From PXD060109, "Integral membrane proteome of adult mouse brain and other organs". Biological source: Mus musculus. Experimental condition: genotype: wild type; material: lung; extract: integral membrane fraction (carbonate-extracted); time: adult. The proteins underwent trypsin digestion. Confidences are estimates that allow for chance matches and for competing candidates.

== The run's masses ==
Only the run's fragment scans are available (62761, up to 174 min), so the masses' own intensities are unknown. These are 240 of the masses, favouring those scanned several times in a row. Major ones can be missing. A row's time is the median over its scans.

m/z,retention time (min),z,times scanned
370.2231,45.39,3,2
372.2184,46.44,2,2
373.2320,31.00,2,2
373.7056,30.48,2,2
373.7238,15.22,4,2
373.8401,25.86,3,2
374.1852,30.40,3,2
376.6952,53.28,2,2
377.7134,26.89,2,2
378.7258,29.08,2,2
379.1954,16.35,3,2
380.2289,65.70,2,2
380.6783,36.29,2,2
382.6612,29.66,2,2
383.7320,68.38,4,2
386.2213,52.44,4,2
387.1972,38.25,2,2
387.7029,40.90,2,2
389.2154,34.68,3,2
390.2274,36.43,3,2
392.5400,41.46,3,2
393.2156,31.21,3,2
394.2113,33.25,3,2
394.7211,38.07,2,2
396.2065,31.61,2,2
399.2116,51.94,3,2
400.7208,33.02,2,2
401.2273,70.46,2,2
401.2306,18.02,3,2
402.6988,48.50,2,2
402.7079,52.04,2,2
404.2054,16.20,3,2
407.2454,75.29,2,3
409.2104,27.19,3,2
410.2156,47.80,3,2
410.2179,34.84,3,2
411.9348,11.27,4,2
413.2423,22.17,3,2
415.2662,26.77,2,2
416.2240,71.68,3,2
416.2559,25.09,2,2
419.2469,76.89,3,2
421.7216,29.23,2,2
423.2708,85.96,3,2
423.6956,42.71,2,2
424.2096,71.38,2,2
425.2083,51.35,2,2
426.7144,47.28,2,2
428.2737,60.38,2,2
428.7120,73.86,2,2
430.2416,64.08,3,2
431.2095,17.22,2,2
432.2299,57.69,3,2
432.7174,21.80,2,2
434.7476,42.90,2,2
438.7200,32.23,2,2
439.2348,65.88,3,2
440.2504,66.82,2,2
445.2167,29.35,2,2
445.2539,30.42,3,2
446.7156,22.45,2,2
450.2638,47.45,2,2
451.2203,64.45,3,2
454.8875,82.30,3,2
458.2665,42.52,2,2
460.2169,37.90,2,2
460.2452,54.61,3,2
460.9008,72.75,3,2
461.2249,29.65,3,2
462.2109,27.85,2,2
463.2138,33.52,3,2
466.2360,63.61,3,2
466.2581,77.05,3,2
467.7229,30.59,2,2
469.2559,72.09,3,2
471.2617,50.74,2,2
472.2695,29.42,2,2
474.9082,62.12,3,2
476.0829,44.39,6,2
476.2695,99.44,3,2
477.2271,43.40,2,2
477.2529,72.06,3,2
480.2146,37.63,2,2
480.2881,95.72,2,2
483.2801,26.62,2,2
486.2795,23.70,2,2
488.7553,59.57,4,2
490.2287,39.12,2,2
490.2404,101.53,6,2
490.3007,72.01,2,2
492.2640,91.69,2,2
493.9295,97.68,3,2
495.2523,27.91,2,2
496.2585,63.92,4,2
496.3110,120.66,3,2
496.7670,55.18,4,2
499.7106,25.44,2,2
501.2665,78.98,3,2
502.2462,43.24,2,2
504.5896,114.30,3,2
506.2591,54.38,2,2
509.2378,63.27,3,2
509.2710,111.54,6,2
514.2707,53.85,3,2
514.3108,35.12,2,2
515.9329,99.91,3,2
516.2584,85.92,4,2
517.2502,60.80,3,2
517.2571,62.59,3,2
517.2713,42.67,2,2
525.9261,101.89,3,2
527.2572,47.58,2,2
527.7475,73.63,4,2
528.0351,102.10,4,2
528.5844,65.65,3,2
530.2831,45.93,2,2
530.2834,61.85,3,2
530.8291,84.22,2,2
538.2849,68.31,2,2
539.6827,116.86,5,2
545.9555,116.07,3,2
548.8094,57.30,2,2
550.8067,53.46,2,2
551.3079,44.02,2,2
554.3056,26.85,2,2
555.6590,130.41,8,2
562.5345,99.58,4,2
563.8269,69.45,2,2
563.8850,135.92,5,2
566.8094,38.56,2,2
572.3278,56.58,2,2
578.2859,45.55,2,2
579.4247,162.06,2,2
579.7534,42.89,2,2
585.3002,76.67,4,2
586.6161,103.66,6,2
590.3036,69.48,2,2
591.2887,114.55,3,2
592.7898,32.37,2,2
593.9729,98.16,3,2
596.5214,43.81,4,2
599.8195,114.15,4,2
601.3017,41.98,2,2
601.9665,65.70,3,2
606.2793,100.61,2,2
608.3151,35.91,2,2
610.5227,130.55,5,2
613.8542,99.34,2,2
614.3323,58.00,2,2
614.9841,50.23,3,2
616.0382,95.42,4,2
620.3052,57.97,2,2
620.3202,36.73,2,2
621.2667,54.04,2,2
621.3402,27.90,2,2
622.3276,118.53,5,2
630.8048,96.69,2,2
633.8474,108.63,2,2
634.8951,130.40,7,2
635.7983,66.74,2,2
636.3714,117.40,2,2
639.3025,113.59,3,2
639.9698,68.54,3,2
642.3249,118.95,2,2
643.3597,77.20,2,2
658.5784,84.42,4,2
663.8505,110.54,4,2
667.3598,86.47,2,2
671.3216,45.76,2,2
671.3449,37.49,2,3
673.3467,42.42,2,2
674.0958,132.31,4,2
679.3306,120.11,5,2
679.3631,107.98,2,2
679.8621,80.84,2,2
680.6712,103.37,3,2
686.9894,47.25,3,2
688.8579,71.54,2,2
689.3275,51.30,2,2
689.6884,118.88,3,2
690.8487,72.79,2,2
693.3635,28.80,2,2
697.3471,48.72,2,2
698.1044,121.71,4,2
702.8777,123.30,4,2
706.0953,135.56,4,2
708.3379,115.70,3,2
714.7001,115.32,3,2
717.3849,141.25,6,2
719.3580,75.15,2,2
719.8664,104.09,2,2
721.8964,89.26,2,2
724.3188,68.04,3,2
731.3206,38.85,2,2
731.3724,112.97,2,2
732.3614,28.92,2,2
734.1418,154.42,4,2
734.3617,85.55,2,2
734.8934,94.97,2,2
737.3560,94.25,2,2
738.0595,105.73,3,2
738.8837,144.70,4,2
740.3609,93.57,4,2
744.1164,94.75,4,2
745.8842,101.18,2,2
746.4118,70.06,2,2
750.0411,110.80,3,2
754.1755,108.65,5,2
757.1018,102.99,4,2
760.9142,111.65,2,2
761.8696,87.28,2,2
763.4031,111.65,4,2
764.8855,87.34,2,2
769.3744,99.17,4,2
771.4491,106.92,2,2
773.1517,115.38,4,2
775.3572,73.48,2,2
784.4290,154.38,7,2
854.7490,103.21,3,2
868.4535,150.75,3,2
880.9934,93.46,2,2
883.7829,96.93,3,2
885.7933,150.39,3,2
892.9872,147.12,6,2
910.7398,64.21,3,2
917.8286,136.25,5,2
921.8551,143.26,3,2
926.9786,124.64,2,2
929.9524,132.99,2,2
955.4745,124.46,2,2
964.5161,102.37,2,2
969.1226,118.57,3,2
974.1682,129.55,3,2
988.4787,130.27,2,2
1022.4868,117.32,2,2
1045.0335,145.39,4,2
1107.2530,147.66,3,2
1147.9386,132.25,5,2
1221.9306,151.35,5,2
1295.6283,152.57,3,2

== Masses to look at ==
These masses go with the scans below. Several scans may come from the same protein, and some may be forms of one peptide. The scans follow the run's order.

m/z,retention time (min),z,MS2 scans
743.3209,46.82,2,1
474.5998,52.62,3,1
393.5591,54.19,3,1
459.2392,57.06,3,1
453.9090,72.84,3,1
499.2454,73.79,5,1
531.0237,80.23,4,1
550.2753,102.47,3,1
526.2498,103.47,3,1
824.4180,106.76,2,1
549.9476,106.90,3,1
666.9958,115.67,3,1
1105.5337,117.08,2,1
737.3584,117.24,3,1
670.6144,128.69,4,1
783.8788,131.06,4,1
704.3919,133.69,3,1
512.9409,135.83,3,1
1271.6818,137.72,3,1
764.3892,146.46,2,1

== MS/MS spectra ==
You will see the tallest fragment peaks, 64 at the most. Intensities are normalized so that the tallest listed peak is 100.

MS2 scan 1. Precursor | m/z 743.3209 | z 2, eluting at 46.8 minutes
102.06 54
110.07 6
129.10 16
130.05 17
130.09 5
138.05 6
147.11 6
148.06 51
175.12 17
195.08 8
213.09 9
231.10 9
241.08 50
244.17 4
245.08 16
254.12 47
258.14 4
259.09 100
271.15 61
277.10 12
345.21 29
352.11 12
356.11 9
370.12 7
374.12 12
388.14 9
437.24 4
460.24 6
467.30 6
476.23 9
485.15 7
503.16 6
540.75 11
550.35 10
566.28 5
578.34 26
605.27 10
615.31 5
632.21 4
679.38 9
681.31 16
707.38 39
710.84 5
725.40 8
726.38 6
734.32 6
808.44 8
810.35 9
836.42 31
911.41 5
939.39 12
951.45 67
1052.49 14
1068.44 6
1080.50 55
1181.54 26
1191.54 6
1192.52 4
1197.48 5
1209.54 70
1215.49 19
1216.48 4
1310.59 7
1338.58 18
Peptide call: NRPPLEEDEEEE (prob. 99%)
From: Integrin alpha-IIb (Itga2b, Q9QUM0)
Assigned peaks:
| m/z | ion |
|---|---|
| 102.06 | imm(E) |
| 130.05 | y1-H2O |
| 148.06 | y1 |
| 245.08 | internal ED |
| 254.12 | b2-NH3 |
| 259.09 | y2-H2O |
| 271.15 | b2 |
| 277.10 | y2 |
| 356.11 | internal EED-H2O |
| 374.12 | internal EED |
| 388.14 | y3-H2O |
| 437.24 | internal PPLE |
| 476.23 | b8++ |
| 503.16 | internal EEDE |
| 540.75 | b9++ |
| 550.35 | a5 |
| 566.28 | internal PPLEE |
| 578.34 | b5 |
| 605.27 | b10++ |
| 632.21 | y5-H2O |
| 679.38 | a6 |
| 681.31 | internal PPLEED |
| 707.38 | b6 |
| 734.32 | p-H2O++ |
| 836.42 | b7 |
| 951.45 | b8 |
| 1052.49 | a9 |
| 1080.50 | b9 |
| 1181.54 | a10 |
| 1191.54 | b10-H2O |
| 1192.52 | b10-NH3 |
| 1197.48 | y10-H2O |
| 1209.54 | b10 |
| 1215.49 | y10 |
| 1338.58 | b11 |

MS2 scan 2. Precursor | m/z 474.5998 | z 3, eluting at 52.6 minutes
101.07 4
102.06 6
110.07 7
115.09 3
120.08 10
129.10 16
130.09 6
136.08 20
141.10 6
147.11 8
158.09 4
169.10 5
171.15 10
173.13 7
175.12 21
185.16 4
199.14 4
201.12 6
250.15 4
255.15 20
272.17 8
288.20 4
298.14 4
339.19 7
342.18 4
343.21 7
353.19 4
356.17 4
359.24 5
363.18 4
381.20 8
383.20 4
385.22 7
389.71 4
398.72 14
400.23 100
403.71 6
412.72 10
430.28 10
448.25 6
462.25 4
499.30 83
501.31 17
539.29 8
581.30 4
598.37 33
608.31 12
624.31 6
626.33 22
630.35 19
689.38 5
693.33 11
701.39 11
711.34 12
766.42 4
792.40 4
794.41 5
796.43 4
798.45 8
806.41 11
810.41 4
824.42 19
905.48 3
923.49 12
Peptide call: DKHGSVSIVVGAPR (prob. 99%)
From: Integrin alpha-IIb (Itga2b, Q9QUM0)
Assigned peaks:
| m/z | ion |
|---|---|
| 110.07 | imm(H) |
| 141.10 | internal AP-CO |
| 158.09 | y1-NH3 |
| 169.10 | internal AP |
| 171.15 | internal VV-CO |
| 173.13 | internal SI-CO |
| 175.12 | y1 |
| 199.14 | internal VV |
| 201.12 | internal SI |
| 250.15 | y5++ |
| 255.15 | y2-NH3 |
| 272.17 | y2 |
| 343.21 | y3 |
| 353.19 | a3 |
| 356.17 | b7++ |
| 363.18 | b3-H2O |
| 383.20 | y4-NH3 |
| 400.23 | y4 |
| 403.71 | b8-H2O++ |
| 412.72 | b8++ |
| 462.25 | b9++ |
| 499.30 | y5 |
| 598.37 | y6 |
| 624.31 | b6 |
| 693.33 | b7-H2O |
| 711.34 | b7 |
| 796.43 | a8 |
| 806.41 | b8-H2O |
| 824.42 | b8 |
| 905.48 | b9-H2O |
| 923.49 | b9 |

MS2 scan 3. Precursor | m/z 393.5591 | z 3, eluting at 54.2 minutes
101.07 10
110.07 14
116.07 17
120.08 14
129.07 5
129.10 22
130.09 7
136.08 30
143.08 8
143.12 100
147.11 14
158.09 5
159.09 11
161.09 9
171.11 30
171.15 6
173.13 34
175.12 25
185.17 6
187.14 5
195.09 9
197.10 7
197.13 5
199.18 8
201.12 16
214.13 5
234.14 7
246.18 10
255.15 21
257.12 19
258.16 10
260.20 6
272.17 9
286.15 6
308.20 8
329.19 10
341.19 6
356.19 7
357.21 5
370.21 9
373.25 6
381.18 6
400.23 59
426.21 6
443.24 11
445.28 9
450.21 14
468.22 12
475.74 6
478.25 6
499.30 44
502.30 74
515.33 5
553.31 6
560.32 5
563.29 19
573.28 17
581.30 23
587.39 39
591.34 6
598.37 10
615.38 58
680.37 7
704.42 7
Relative to scan 2, the neutral mass is about 243.12 Da lighter. The peaks in common include scan 2's y1, y2, y4, y5 and y6. Shifted by that mass: that scan's b6 to 381.18 (b4 here), b7 to 468.22 (b5 here), b8 to 581.30 (b6 here), b9 to 680.37 (b7 here).
Peptide call: HGSVSIVVGAPR (prob. 99%)
From: Integrin alpha-IIb (Itga2b, Q9QUM0)
Assigned peaks:
| m/z | ion |
|---|---|
| 110.07 | imm(H) |
| 158.09 | y1-NH3 |
| 175.12 | y1 |
| 195.09 | b2 |
| 255.15 | y2-NH3 |
| 272.17 | y2 |
| 381.18 | b4 |
| 400.23 | y4 |
| 450.21 | b5-H2O |
| 468.22 | b5 |
| 499.30 | y5 |
| 553.31 | a6 |
| 563.29 | b6-H2O |
| 581.30 | b6 |
| 598.37 | y6 |
| 680.37 | b7 |

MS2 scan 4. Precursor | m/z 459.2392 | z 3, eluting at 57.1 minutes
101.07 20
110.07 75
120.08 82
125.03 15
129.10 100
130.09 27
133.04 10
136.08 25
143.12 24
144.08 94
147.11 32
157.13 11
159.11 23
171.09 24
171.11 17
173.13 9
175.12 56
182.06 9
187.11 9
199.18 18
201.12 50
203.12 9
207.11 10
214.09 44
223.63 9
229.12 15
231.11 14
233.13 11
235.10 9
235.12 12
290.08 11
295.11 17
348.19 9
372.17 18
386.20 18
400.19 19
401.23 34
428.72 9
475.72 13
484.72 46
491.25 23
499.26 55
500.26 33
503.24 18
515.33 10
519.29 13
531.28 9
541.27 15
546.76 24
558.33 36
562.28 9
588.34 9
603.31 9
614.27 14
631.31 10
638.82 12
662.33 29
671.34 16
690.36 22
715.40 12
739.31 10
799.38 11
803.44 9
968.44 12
Peptide call: VALC[Carbamidomethyl]ELGNPM[Oxidation]KK (prob. 90%)
From: Integrin alpha-IIb (Itga2b, Q9QUM0)
Assigned peaks:
| m/z | ion |
|---|---|
| 129.10 | y1-H2O |
| 130.09 | y1-NH3 |
| 133.04 | imm(C(cam)) |
| 143.12 | a2 |
| 147.11 | y1 |
| 171.11 | b2 |
| 519.29 | y4 |
| 546.76 | y9++ |
| 603.31 | y10++ |
| 638.82 | y11++ |
| 690.36 | y6 |
| 803.44 | y7 |

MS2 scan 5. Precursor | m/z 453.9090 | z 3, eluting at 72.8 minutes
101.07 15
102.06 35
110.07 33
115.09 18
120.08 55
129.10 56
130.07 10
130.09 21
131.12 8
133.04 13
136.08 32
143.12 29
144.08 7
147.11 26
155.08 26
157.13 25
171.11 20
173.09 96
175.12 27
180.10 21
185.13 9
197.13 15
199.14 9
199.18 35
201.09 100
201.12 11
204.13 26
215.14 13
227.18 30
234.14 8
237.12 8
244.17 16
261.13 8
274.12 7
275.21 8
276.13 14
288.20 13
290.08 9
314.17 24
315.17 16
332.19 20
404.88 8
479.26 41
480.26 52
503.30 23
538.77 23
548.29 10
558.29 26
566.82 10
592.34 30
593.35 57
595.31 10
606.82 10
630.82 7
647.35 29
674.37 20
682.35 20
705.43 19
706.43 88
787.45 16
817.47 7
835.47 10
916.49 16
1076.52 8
Relative to scan 4, this peptide measures about 15.99 Da lighter. Recurring here: scan 4's b2 and y1. Moved by the same mass, divided by the ion's charge: scan 4's y4 to 503.30, y6 to 674.37, y7 to 787.45, y9++ to 538.77, y10++ to 595.31.
Peptide call: VALC[Carbamidomethyl]ELGNPMKK (prob. 99%)
From: Integrin alpha-IIb (Itga2b, Q9QUM0)
Assigned peaks:
| m/z | ion |
|---|---|
| 102.06 | imm(E) |
| 129.10 | y1-H2O |
| 130.09 | y1-NH3 |
| 133.04 | imm(C(cam)) |
| 143.12 | a2 |
| 147.11 | y1 |
| 171.11 | b2 |
| 275.21 | y2 |
| 503.30 | y4 |
| 538.77 | y9++ |
| 595.31 | y10++ |
| 630.82 | y11++ |
| 674.37 | y6 |
| 787.45 | y7 |
| 916.49 | y8 |
| 1076.52 | y9 |
Apparently also in the isolation window: AELLFQGK [z=2] - b2 201.09, y2 204.13, b3 314.17, y3 332.19, y4 479.26, y5 592.34, y6 705.43

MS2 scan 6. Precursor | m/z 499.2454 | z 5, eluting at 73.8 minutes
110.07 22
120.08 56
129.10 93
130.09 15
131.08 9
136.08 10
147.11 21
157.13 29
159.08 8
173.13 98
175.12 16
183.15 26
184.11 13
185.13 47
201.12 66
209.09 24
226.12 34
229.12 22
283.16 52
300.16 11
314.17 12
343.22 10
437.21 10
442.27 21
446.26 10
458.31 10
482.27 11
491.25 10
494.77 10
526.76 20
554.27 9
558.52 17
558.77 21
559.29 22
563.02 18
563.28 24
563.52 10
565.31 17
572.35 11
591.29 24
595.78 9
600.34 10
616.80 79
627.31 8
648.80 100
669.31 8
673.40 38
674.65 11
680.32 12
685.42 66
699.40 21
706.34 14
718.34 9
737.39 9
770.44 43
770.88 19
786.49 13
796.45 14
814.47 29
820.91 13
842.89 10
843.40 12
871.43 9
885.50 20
Peptide call: DKPIC[Carbamidomethyl]HTTGAFLRDEADFRDK (prob. 90%)
From: Integrin alpha-IIb (Itga2b, Q9QUM0)
Assigned peaks:
| m/z | ion |
|---|---|
| 110.07 | imm(H) |
| 120.08 | imm(F) |
| 129.10 | y1-H2O |
| 130.09 | y1-NH3 |
| 147.11 | y1 |
| 226.12 | b2-H2O |
| 283.16 | y4++ |
| 565.31 | y4 |
| 820.91 | y14++ |
| 871.43 | b15++ |
Apparently also in the isolation window: DLAVENPIK [z=2] - b2 229.12, b3 300.16, y5 600.34, y6 699.40, y7 770.44

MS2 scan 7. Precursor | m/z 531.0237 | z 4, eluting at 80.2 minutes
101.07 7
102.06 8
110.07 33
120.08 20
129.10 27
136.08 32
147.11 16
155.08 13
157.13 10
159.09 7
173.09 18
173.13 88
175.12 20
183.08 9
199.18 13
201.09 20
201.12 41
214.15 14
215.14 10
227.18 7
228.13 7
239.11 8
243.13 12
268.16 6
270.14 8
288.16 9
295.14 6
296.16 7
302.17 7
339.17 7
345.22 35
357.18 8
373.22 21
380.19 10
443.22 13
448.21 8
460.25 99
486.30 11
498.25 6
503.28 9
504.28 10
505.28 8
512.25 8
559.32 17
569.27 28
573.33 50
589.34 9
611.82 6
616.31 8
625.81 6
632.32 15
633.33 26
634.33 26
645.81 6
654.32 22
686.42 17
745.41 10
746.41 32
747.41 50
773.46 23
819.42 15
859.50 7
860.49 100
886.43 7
Peptide call: LEHTYELHNIGPGTVN[Deamidated]GLR (prob. 98%)
From: Integrin alpha-IIb (Itga2b, Q9QUM0)
Assigned peaks:
| m/z | ion |
|---|---|
| 102.06 | imm(E) |
| 110.07 | imm(H) |
| 136.08 | imm(Y) |
| 175.12 | y1 |
| 215.14 | a2 |
| 243.13 | b2 |
| 268.16 | internal IGP |
| 345.22 | y3 |
| 380.19 | b3 |
| 443.22 | y4-NH3 |
| 460.25 | y4 |
| 512.25 | b8++ |
| 559.32 | y5 |
| 569.27 | b9++ |
| 625.81 | b10++ |
| 645.81 | b11-NH3++ |
| 654.32 | b11++ |
| 886.43 | b7 |

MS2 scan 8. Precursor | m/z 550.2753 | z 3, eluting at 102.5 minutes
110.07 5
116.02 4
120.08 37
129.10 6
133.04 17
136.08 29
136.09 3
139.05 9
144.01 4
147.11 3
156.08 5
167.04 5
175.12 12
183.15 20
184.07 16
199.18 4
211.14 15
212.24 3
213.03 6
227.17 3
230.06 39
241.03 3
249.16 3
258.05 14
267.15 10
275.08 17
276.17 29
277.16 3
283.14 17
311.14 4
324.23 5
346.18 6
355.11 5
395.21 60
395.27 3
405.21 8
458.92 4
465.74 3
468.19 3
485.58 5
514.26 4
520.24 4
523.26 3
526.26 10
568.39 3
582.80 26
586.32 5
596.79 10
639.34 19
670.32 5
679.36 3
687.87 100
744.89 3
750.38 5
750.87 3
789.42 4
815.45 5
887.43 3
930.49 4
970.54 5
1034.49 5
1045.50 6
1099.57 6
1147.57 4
Peptide call: C[Carbamidomethyl]NPLLFDLRDETR (prob. 99%)
From: Integrin alpha-IIb (Itga2b, Q9QUM0)
Assigned peaks:
| m/z | ion |
|---|---|
| 120.08 | imm(F) |
| 133.04 | a1 |
| 175.12 | y1 |
| 183.15 | internal PL-CO |
| 199.18 | internal LL-CO |
| 211.14 | internal PL |
| 227.17 | internal LL |
| 258.05 | b2-NH3 |
| 275.08 | b2 |
| 276.17 | y2 |
| 324.23 | internal PLL |
| 355.11 | b3-NH3 |
| 395.21 | y6++ |
| 405.21 | y3 |
| 458.92 | y11+++ |
| 468.19 | b4-NH3 |
| 514.26 | internal LRDE |
| 520.24 | y4 |
| 526.26 | y8++ |
| 582.80 | y9++ |
| 586.32 | internal PLLFD |
| 639.34 | y10++ |
| 679.36 | y11-NH3++ |
| 687.87 | y11++ |
| 744.89 | y12++ |
| 789.42 | y6 |
| 887.43 | y7-NH3 |
| 1034.49 | y8-NH3 |
| 1147.57 | y9-NH3 |

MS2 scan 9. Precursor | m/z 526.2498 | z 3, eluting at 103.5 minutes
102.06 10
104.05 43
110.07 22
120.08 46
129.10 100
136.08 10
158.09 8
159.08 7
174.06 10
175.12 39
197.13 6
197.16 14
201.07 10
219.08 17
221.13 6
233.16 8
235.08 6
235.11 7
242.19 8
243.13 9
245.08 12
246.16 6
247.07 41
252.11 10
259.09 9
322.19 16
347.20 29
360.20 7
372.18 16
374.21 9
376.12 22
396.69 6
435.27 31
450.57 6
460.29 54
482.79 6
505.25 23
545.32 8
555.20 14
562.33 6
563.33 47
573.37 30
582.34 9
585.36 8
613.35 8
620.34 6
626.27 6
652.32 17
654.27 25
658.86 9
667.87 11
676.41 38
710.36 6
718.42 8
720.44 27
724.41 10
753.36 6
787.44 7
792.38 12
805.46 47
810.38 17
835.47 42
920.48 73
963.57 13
Peptide call: NHMDGVLGTFMQAR (prob. 99%)
From: Isoform SERCA3B of Sarcoplasmic/endoplasmic reticulum calcium ATPase 3 (Atp2a3, Q64518-1) (or a close relative)
Assigned peaks:
| m/z | ion |
|---|---|
| 104.05 | imm(M) |
| 110.07 | imm(H) |
| 120.08 | imm(F) |
| 158.09 | y1-NH3 |
| 175.12 | y1 |
| 235.08 | b2-NH3 |
| 246.16 | y2 |
| 252.11 | b2 |
| 374.21 | y3 |
| 396.69 | y7-H2O++ |
| 505.25 | y4 |
| 555.20 | b5 |
| 652.32 | y5 |
| 654.27 | b6 |
| 792.38 | y7-H2O |
| 810.38 | y7 |
Apparently also in the isolation window: KIEEIKDFLLTAR [z=3] - b2 242.19, y3 347.20, y4 460.29, y5 573.37, b5 613.35, y6 720.44, y7 835.47, y8 963.57

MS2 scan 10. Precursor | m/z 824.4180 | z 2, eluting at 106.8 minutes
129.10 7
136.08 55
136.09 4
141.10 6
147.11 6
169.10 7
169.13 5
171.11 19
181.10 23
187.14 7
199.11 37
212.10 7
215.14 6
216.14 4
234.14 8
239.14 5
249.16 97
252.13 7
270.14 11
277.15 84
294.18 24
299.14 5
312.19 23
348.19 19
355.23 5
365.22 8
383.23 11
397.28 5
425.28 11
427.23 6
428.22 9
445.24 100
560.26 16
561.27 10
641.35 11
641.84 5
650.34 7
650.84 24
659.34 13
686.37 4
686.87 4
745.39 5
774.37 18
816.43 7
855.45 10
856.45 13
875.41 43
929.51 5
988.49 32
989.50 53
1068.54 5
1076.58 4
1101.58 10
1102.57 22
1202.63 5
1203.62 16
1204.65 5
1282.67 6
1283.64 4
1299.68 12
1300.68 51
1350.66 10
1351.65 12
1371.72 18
Peptide call: TPVGGC[Carbamidomethyl]FLAQLQSGGR (prob. 90%)
From: Integrin alpha-IIb (Itga2b, Q9QUM0)
Assigned peaks:
| m/z | ion |
|---|---|
| 171.11 | a2 |
| 181.10 | b2-H2O |
| 199.11 | b2 |
| 745.39 | y7 |
| 816.43 | y8 |
| 929.51 | y9 |
| 1076.58 | y10 |
| 1350.66 | y13 |
| 1351.65 | y13 M+1 |
Apparently also in the isolation window: YLAPTILTDVDPNSK [z=2] - y1 147.11, y2 234.14, b2 277.15, b3 348.19, y4 445.24, y5 560.26, y6 659.34, y7 774.37, y8 875.41, y9 988.49, y10 1101.58, b11 1202.63, b12 1299.68

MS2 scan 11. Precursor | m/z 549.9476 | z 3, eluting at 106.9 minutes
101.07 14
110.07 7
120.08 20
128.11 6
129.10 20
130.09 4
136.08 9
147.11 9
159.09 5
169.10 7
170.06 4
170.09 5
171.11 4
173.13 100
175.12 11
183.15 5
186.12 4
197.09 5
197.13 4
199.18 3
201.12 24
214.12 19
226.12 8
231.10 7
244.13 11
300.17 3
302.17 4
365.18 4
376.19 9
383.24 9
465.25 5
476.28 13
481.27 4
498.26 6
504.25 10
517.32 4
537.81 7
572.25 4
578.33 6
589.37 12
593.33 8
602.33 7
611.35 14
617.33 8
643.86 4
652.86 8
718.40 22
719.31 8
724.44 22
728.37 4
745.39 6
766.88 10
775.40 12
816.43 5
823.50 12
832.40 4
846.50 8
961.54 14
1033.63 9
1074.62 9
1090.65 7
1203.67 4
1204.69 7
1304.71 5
Peptide call: TPVGGC[Carbamidomethyl]FLAQLQSGGR (prob. 98%)
From: Integrin alpha-IIb (Itga2b, Q9QUM0)
Assigned peaks:
| m/z | ion |
|---|---|
| 101.07 | imm(Q) |
| 120.08 | imm(F) |
| 171.11 | a2 |
| 175.12 | y1 |
| 300.17 | y6-H2O++ |
| 376.19 | y4 |
| 504.25 | y5 |
| 572.25 | b6 |
| 617.33 | y6 |
| 719.31 | b7 |
| 728.37 | y7-NH3 |
| 745.39 | y7 |
| 816.43 | y8 |
| 832.40 | b8 |

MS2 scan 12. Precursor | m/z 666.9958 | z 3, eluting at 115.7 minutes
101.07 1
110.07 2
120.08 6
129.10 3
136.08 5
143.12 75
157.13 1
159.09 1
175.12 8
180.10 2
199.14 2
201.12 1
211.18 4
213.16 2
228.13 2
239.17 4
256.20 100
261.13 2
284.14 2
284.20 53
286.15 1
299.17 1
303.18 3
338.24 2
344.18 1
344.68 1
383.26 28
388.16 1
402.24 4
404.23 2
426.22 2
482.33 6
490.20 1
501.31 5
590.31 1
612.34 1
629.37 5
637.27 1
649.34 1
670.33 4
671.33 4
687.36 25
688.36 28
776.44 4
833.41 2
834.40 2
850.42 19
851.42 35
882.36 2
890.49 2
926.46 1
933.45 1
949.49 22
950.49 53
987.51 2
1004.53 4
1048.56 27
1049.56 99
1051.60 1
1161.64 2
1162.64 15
Peptide call: LM[Oxidation]NDFSSALNNFQVVQR (prob. 90%)
From: Syntaxin-12 (Stx12, Q9ER00)
Assigned peaks:
| m/z | ion |
|---|---|
| 101.07 | imm(Q) |
| 120.08 | imm(F) |
| 175.12 | y1 |
| 261.13 | b2 |
| 286.15 | y2-NH3 |
| 303.18 | y2 |
| 402.24 | y3 |
| 490.20 | b4 |
| 501.31 | y4 |
| 612.34 | y5-NH3 |
| 629.37 | y5 |
| 637.27 | b5 |
| 776.44 | y6 |
| 882.36 | b8 |
| 890.49 | y7 |
| 987.51 | y8-NH3 |
| 1004.53 | y8 |

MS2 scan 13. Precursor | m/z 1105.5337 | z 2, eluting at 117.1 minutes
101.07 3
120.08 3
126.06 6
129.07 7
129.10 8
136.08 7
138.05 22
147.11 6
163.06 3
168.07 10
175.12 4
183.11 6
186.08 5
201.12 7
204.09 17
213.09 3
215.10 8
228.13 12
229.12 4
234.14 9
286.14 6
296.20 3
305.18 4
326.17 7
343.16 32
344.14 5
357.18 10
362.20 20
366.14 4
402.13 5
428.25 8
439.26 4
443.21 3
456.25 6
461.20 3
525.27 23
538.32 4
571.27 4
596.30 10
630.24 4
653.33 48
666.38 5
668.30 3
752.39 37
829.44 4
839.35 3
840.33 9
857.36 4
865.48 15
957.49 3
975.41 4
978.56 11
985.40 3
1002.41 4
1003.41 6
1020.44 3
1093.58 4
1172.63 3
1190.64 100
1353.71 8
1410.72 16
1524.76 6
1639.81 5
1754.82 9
Peptide call: GAVDIDDNGYPDLIVGAYGASK (prob. 99%)
From: Integrin alpha-IIb (Itga2b, Q9QUM0)
Assigned peaks:
| m/z | ion |
|---|---|
| 101.07 | a2 |
| 129.07 | b2 |
| 129.10 | y1-H2O |
| 136.08 | imm(Y) |
| 147.11 | y1 |
| 201.12 | internal DI-CO |
| 213.09 | internal PD |
| 215.10 | internal VD |
| 228.13 | b3 |
| 229.12 | internal DI |
| 234.14 | y2 |
| 286.14 | internal AVD |
| 305.18 | y3 |
| 326.17 | internal PDL |
| 343.16 | b4 |
| 344.14 | internal DID |
| 362.20 | y4 |
| 402.13 | internal DDNG |
| 428.25 | a5 |
| 439.26 | internal PDLI |
| 443.21 | internal VDID |
| 456.25 | b5 |
| 525.27 | y5 |
| 538.32 | internal PDLIV |
| 571.27 | b6 |
| 596.30 | y6 |
| 653.33 | y7 |
| 752.39 | y8 |
| 839.35 | b9-H2O |
| 840.33 | b9-NH3 |
| 857.36 | b9 |
| 865.48 | y9 |
| 978.56 | y10 |
| 1002.41 | b10-H2O |
| 1093.58 | y11 |
| 1172.63 | y12-H2O |
| 1190.64 | y12 |
| 1353.71 | y13 |
| 1410.72 | y14 |
| 1524.76 | y15 |
| 1639.81 | y16 |
| 1754.82 | y17 |

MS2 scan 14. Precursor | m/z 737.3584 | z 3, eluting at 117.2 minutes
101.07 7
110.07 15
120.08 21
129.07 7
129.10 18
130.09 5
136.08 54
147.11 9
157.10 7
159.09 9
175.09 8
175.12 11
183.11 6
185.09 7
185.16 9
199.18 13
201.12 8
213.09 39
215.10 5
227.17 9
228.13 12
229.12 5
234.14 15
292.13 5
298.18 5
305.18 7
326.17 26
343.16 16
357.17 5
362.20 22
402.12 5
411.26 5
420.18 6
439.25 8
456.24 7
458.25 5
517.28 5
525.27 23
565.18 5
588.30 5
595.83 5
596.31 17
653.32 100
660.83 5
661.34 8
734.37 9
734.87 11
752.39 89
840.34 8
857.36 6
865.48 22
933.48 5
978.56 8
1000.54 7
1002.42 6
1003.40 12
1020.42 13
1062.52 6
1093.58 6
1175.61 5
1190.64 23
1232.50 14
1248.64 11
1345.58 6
The same neutral mass as scan 13, in a different charge state and at about the same time. Recurring here: scan 13's y5, y6, y7, y8, y9, y10, y11 and y12.
Peptide call: GAVDIDDNGYPDLIVGAYGASK (prob. 99%)
From: Integrin alpha-IIb (Itga2b, Q9QUM0)
Assigned peaks:
| m/z | ion |
|---|---|
| 101.07 | a2 |
| 129.07 | b2 |
| 129.10 | y1-H2O |
| 130.09 | y1-NH3 |
| 136.08 | imm(Y) |
| 147.11 | y1 |
| 157.10 | internal VG |
| 185.09 | internal PD-CO |
| 199.18 | internal LI-CO |
| 201.12 | internal DI-CO |
| 213.09 | internal PD |
| 215.10 | internal VD |
| 227.17 | internal LI |
| 228.13 | b3 |
| 229.12 | internal DI |
| 234.14 | y2 |
| 292.13 | internal GAY |
| 305.18 | y3 |
| 326.17 | internal PDL |
| 343.16 | b4 |
| 362.20 | y4 |
| 402.12 | internal DDNG |
| 439.25 | internal PDLI |
| 456.24 | b5 |
| 525.27 | y5 |
| 595.83 | y12++ |
| 596.31 | y6 |
| 653.32 | y7 |
| 752.39 | y8 |
| 840.34 | b9-NH3 |
| 857.36 | b9 |
| 865.48 | y9 |
| 978.56 | y10 |
| 1002.42 | b10-H2O |
| 1003.40 | b10-NH3 |
| 1020.42 | b10 |
| 1093.58 | y11 |
| 1190.64 | y12 |
| 1232.50 | b12 |
| 1345.58 | b13 |

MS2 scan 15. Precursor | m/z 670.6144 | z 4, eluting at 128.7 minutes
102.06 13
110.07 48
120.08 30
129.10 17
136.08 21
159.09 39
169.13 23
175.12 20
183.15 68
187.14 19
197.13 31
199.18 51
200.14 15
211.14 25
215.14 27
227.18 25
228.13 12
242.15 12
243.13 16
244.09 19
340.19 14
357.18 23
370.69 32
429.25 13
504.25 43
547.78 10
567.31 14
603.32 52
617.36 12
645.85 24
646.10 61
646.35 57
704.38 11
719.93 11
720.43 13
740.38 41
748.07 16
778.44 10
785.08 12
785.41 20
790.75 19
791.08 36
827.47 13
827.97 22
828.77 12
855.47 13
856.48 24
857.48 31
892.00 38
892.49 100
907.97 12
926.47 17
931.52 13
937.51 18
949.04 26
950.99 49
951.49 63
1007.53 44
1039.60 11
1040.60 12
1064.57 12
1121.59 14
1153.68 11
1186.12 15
Peptide call: VPIENIISSYRPGTLLWHVSNQR (prob. 90%)
From: Integrin alpha-IIb (Itga2b, Q9QUM0)
Assigned peaks:
| m/z | ion |
|---|---|
| 102.06 | imm(E) |
| 110.07 | imm(H) |
| 136.08 | imm(Y) |
| 159.09 | imm(W) |
| 169.13 | a2 |
| 175.12 | y1 |
| 197.13 | b2 |
| 340.19 | internal PIE |
| 357.18 | internal IEN |
| 370.69 | y6++ |
| 504.25 | y4 |
| 567.31 | internal PIENI |
| 603.32 | y5 |
| 645.85 | y22++++ |
| 646.10 | y22++++ M+1 |
| 646.35 | y22++++ M+2 |
| 704.38 | y12++ |
| 740.38 | y6 |
| 790.75 | y20+++ |
| 791.08 | y20+++ M+1 |
| 926.47 | y7 |
| 950.99 | y16++ |
| 951.49 | y16++ M+1 |
| 1007.53 | y17++ |

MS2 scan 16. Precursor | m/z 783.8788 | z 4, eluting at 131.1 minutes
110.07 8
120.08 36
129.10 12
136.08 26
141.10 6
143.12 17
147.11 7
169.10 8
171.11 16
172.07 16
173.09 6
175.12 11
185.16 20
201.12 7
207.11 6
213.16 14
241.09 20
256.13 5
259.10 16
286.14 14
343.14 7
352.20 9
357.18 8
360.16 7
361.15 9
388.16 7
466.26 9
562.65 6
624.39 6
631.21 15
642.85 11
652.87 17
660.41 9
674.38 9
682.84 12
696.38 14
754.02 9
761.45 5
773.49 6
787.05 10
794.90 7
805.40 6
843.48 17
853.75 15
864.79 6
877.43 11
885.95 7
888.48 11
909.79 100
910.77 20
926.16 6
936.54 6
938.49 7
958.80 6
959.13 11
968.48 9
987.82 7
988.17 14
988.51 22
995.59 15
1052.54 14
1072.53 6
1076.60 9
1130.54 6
Peptide call: GNSFPASLVVAAEEGDREQEDLDRWVSR (prob. 90%)
From: Integrin alpha-IIb (Itga2b, Q9QUM0)
Assigned peaks:
| m/z | ion |
|---|---|
| 120.08 | imm(F) |
| 172.07 | b2 |
| 175.12 | y1 |
| 241.09 | b3-H2O |
| 256.13 | internal PAS |
| 259.10 | b3 |
| 352.20 | y5++ |
| 388.16 | b4-H2O |
| 466.26 | y7++ |
| 754.02 | y19+++ |
| 787.05 | y20+++ |
| 794.90 | y12++ |
| 853.75 | y22+++ |
| 877.43 | y23+++ |
| 909.79 | y24+++ |
| 958.80 | y25+++ |
| 959.13 | y25+++ M+1 |
| 987.82 | y26+++ |
| 1130.54 | y19++ |
Apparently also in the isolation window: VADALANAAGHLDDLPGALSALSDLHAHKLR [z=4] - b2 171.11, b3 286.14, b4 357.18, y5 624.39, y9 1076.60

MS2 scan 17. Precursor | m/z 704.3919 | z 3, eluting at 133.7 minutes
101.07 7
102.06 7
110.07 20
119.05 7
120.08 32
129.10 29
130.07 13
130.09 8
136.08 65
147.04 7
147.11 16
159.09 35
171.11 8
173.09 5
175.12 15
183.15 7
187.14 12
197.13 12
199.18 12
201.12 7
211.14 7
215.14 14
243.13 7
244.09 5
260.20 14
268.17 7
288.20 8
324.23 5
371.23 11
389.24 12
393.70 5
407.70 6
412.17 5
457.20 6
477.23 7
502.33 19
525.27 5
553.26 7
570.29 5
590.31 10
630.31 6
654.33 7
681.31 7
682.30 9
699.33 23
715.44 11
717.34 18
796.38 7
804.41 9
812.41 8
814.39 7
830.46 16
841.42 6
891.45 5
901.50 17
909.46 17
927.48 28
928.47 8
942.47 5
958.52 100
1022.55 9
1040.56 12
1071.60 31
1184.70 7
Peptide call: LTATAGDSPLLIGADNVLELK (prob. 99%)
From: Integrin alpha-IIb (Itga2b, Q9QUM0)
Assigned peaks:
| m/z | ion |
|---|---|
| 102.06 | imm(E) |
| 129.10 | y1-H2O |
| 130.09 | y1-NH3 |
| 147.11 | y1 |
| 171.11 | internal IG |
| 173.09 | internal TA |
| 183.15 | internal PL-CO |
| 187.14 | a2 |
| 197.13 | b2-H2O |
| 211.14 | internal PL |
| 215.14 | b2 |
| 243.13 | internal LE |
| 244.09 | internal AGD |
| 260.20 | y2 |
| 268.17 | b3-H2O |
| 324.23 | internal PLL |
| 371.23 | y3-H2O |
| 389.24 | y3 |
| 502.33 | y4 |
| 630.31 | b7 |
| 699.33 | b8-H2O |
| 715.44 | y6 |
| 717.34 | b8 |
| 796.38 | b9-H2O |
| 814.39 | b9 |
| 830.46 | y7 |
| 901.50 | y8 |
| 909.46 | b10-H2O |
| 927.48 | b10 |
| 958.52 | y9 |
| 1022.55 | b11-H2O |
| 1040.56 | b11 |
| 1071.60 | y10 |
| 1184.70 | y11 |

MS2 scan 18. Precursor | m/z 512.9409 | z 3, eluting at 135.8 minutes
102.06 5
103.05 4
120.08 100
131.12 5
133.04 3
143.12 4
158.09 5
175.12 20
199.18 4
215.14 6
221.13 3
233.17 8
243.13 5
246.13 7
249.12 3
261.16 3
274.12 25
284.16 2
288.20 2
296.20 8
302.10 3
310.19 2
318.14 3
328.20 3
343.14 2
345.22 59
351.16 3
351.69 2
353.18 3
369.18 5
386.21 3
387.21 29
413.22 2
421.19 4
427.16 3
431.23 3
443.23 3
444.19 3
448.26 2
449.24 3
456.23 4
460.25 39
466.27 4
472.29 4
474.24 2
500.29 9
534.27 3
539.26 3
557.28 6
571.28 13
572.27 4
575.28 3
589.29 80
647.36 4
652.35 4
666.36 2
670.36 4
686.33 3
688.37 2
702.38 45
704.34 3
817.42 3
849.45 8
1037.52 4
Peptide call: LC[Carbamidomethyl]LISTFLEDGIR (prob. 99%)
From: Surfeit locus protein 4 (Surf4, Q64310)
Assigned peaks:
| m/z | ion |
|---|---|
| 102.06 | imm(E) |
| 120.08 | imm(F) |
| 133.04 | imm(C(cam)) |
| 158.09 | y1-NH3 |
| 175.12 | y1 |
| 215.14 | internal LE-CO |
| 221.13 | internal TF-CO |
| 233.17 | internal FL-CO |
| 243.13 | internal LE |
| 246.13 | a2 |
| 249.12 | internal TF |
| 261.16 | internal FL |
| 274.12 | b2 |
| 288.20 | y2 |
| 302.10 | internal EDG |
| 328.20 | y3-NH3 |
| 345.22 | y3 |
| 351.69 | y6++ |
| 387.21 | b3 |
| 443.23 | y4-NH3 |
| 449.24 | internal ISTF |
| 460.25 | y4 |
| 472.29 | a4 |
| 474.24 | internal C[Carbamidomethyl]LIS |
| 500.29 | b4 |
| 571.28 | y5-H2O |
| 589.29 | y5 |
| 670.36 | b6-H2O |
| 688.37 | b6 |
| 702.38 | y6 |
| 817.42 | b7-H2O |
| 849.45 | y7 |
| 1037.52 | y9 |

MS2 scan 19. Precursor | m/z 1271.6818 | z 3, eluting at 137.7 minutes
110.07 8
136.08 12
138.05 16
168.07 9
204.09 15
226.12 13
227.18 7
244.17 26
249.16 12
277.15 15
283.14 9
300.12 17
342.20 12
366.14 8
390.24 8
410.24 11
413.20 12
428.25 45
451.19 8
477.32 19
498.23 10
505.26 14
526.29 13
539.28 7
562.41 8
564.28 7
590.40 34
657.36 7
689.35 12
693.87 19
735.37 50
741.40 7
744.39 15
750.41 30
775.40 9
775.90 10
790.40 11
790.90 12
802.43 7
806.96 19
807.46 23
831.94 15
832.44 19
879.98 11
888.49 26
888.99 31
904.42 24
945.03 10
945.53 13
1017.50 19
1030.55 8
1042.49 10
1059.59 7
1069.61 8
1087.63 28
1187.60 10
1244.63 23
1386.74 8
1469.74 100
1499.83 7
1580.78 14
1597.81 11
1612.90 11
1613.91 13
Peptide call: LLIHIPGQSQPSDLLYILDVQPQGGLLC[Carbamidomethyl]STQPSPK (prob. 99%)
From: Integrin alpha-IIb (Itga2b, Q9QUM0)
Assigned peaks:
| m/z | ion |
|---|---|
| 110.07 | imm(H) |
| 136.08 | imm(Y) |
| 226.12 | internal QP |
| 227.18 | b2 |
| 244.17 | y2 |
| 249.16 | internal LY-CO |
| 277.15 | internal LY |
| 283.14 | internal PGQ |
| 300.12 | internal PSD |
| 342.20 | internal DLL |
| 390.24 | internal LLY |
| 410.24 | y4-H2O |
| 413.20 | internal PSDL |
| 428.25 | y4 |
| 477.32 | b4 |
| 498.23 | internal PGQSQ |
| 505.26 | internal DLLY |
| 526.29 | internal PSDLL |
| 539.28 | y5-NH3 |
| 562.41 | a5 |
| 590.40 | b5 |
| 657.36 | y6 |
| 689.35 | internal PSDLLY |
| 693.87 | b13++ |
| 735.37 | y14++ |
| 741.40 | b14-H2O++ |
| 744.39 | y7 |
| 750.41 | b14++ |
| 790.40 | y15-H2O++ |
| 790.90 | y15-NH3++ |
| 806.96 | b15++ |
| 807.46 | b15++ M+1 |
| 888.49 | b16++ |
| 888.99 | b16++ M+1 |
| 904.42 | y8 |
| 945.03 | b17++ |
| 945.53 | b17++ M+1 |
| 1017.50 | y9 |
| 1069.61 | b10-H2O |
| 1087.63 | b10 |
| 1187.60 | y11 |
| 1244.63 | y12 |
| 1386.74 | b13 |
| 1469.74 | y14 |
| 1499.83 | b14 |
| 1580.78 | y15-NH3 |
| 1597.81 | y15 |
| 1612.90 | b15 |
| 1613.91 | b15 M+1 |

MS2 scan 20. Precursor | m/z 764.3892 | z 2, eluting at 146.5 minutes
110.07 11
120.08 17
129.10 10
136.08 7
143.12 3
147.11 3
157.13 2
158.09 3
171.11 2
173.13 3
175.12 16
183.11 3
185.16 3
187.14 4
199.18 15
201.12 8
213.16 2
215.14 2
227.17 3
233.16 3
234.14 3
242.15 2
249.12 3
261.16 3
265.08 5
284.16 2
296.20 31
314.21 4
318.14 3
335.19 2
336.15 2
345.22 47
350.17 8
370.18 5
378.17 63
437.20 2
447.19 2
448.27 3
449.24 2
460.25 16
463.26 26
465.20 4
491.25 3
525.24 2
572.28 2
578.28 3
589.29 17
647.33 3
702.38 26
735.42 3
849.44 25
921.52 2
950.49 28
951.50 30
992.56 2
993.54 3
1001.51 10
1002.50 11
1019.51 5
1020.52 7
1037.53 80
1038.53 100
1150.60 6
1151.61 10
Compared with scan 18, the neutral mass is about 9.04 Da lighter. The peaks in common include scan 18's y1, y3, y4, y5, y6, y7 and y9. Shifted by that mass: that scan's b2 to 265.08, b3 to 378.17, b4 to 491.25.
Peptide call: LC[Trioxidation]LISTFLEDGIR (prob. 90%)
From: Surfeit locus protein 4 (Surf4, Q64310)
Assigned peaks:
| m/z | ion |
|---|---|
| 120.08 | imm(F) |
| 143.12 | internal GI-CO |
| 158.09 | y1-NH3 |
| 171.11 | internal GI |
| 173.13 | internal IS-CO |
| 175.12 | y1 |
| 183.11 | internal IS-H2O |
| 199.18 | internal LI-CO |
| 201.12 | internal IS |
| 227.17 | internal LI |
| 233.16 | internal FL-CO |
| 249.12 | internal TF |
| 261.16 | internal FL |
| 265.08 | b2 |
| 296.20 | internal LIS-H2O |
| 314.21 | internal LIS |
| 318.14 | internal STF-H2O |
| 336.15 | internal STF |
| 345.22 | y3 |
| 350.17 | a3 |
| 378.17 | b3 |
| 449.24 | internal ISTF |
| 460.25 | y4 |
| 463.26 | a4 |
| 465.20 | internal C[Trioxidation]LIS |
| 491.25 | b4 |
| 578.28 | b5 |
| 589.29 | y5 |
| 702.38 | y6 |
| 849.44 | y7 |
| 950.49 | y8 |
| 951.50 | y8 M+1 |
| 1019.51 | y9-H2O |
| 1020.52 | y9-H2O M+1 |
| 1037.53 | y9 |
| 1038.53 | y9 M+1 |
| 1150.60 | y10 |

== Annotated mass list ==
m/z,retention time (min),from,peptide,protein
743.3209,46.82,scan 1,NRPPLEEDEEEE,Itga2b
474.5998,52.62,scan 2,DKHGSVSIVVGAPR,Itga2b
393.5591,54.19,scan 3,HGSVSIVVGAPR,Itga2b
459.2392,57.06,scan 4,VALC[Carbamidomethyl]ELGNPM[Oxidation]KK,Itga2b
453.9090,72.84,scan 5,VALC[Carbamidomethyl]ELGNPMKK,Itga2b
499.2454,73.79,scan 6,DKPIC[Carbamidomethyl]HTTGAFLRDEADFRDK,Itga2b
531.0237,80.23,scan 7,LEHTYELHNIGPGTVN[Deamidated]GLR,Itga2b
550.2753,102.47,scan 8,C[Carbamidomethyl]NPLLFDLRDETR,Itga2b
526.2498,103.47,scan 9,NHMDGVLGTFMQAR,Atp2a3 (or a close relative)
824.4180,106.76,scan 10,TPVGGC[Carbamidomethyl]FLAQLQSGGR,Itga2b
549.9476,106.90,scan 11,TPVGGC[Carbamidomethyl]FLAQLQSGGR,Itga2b
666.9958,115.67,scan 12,LM[Oxidation]NDFSSALNNFQVVQR,Stx12
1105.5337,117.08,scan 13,GAVDIDDNGYPDLIVGAYGASK,Itga2b
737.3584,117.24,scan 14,GAVDIDDNGYPDLIVGAYGASK,Itga2b
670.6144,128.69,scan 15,VPIENIISSYRPGTLLWHVSNQR,Itga2b
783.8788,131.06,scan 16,GNSFPASLVVAAEEGDREQEDLDRWVSR,Itga2b
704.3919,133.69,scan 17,LTATAGDSPLLIGADNVLELK,Itga2b
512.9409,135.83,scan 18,LC[Carbamidomethyl]LISTFLEDGIR,Surf4
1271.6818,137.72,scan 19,LLIHIPGQSQPSDLLYILDVQPQGGLLC[Carbamidomethyl]STQPSPK,Itga2b
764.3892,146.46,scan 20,LC[Trioxidation]LISTFLEDGIR,Surf4

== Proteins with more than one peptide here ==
- Scans 1, 2, 3, 4, 5, 6, 7, 8, 10, 11, 13, 14, 15, 16, 17 and 19: 13 peptides of Integrin alpha-IIb (Itga2b, Q9QUM0). These scans cover residues 59-72, 96-108, 156-171, 228-250, 453-474, 571-591, 644-664, 714-725, 782-863 and 1022-1033 of its 1033 residues.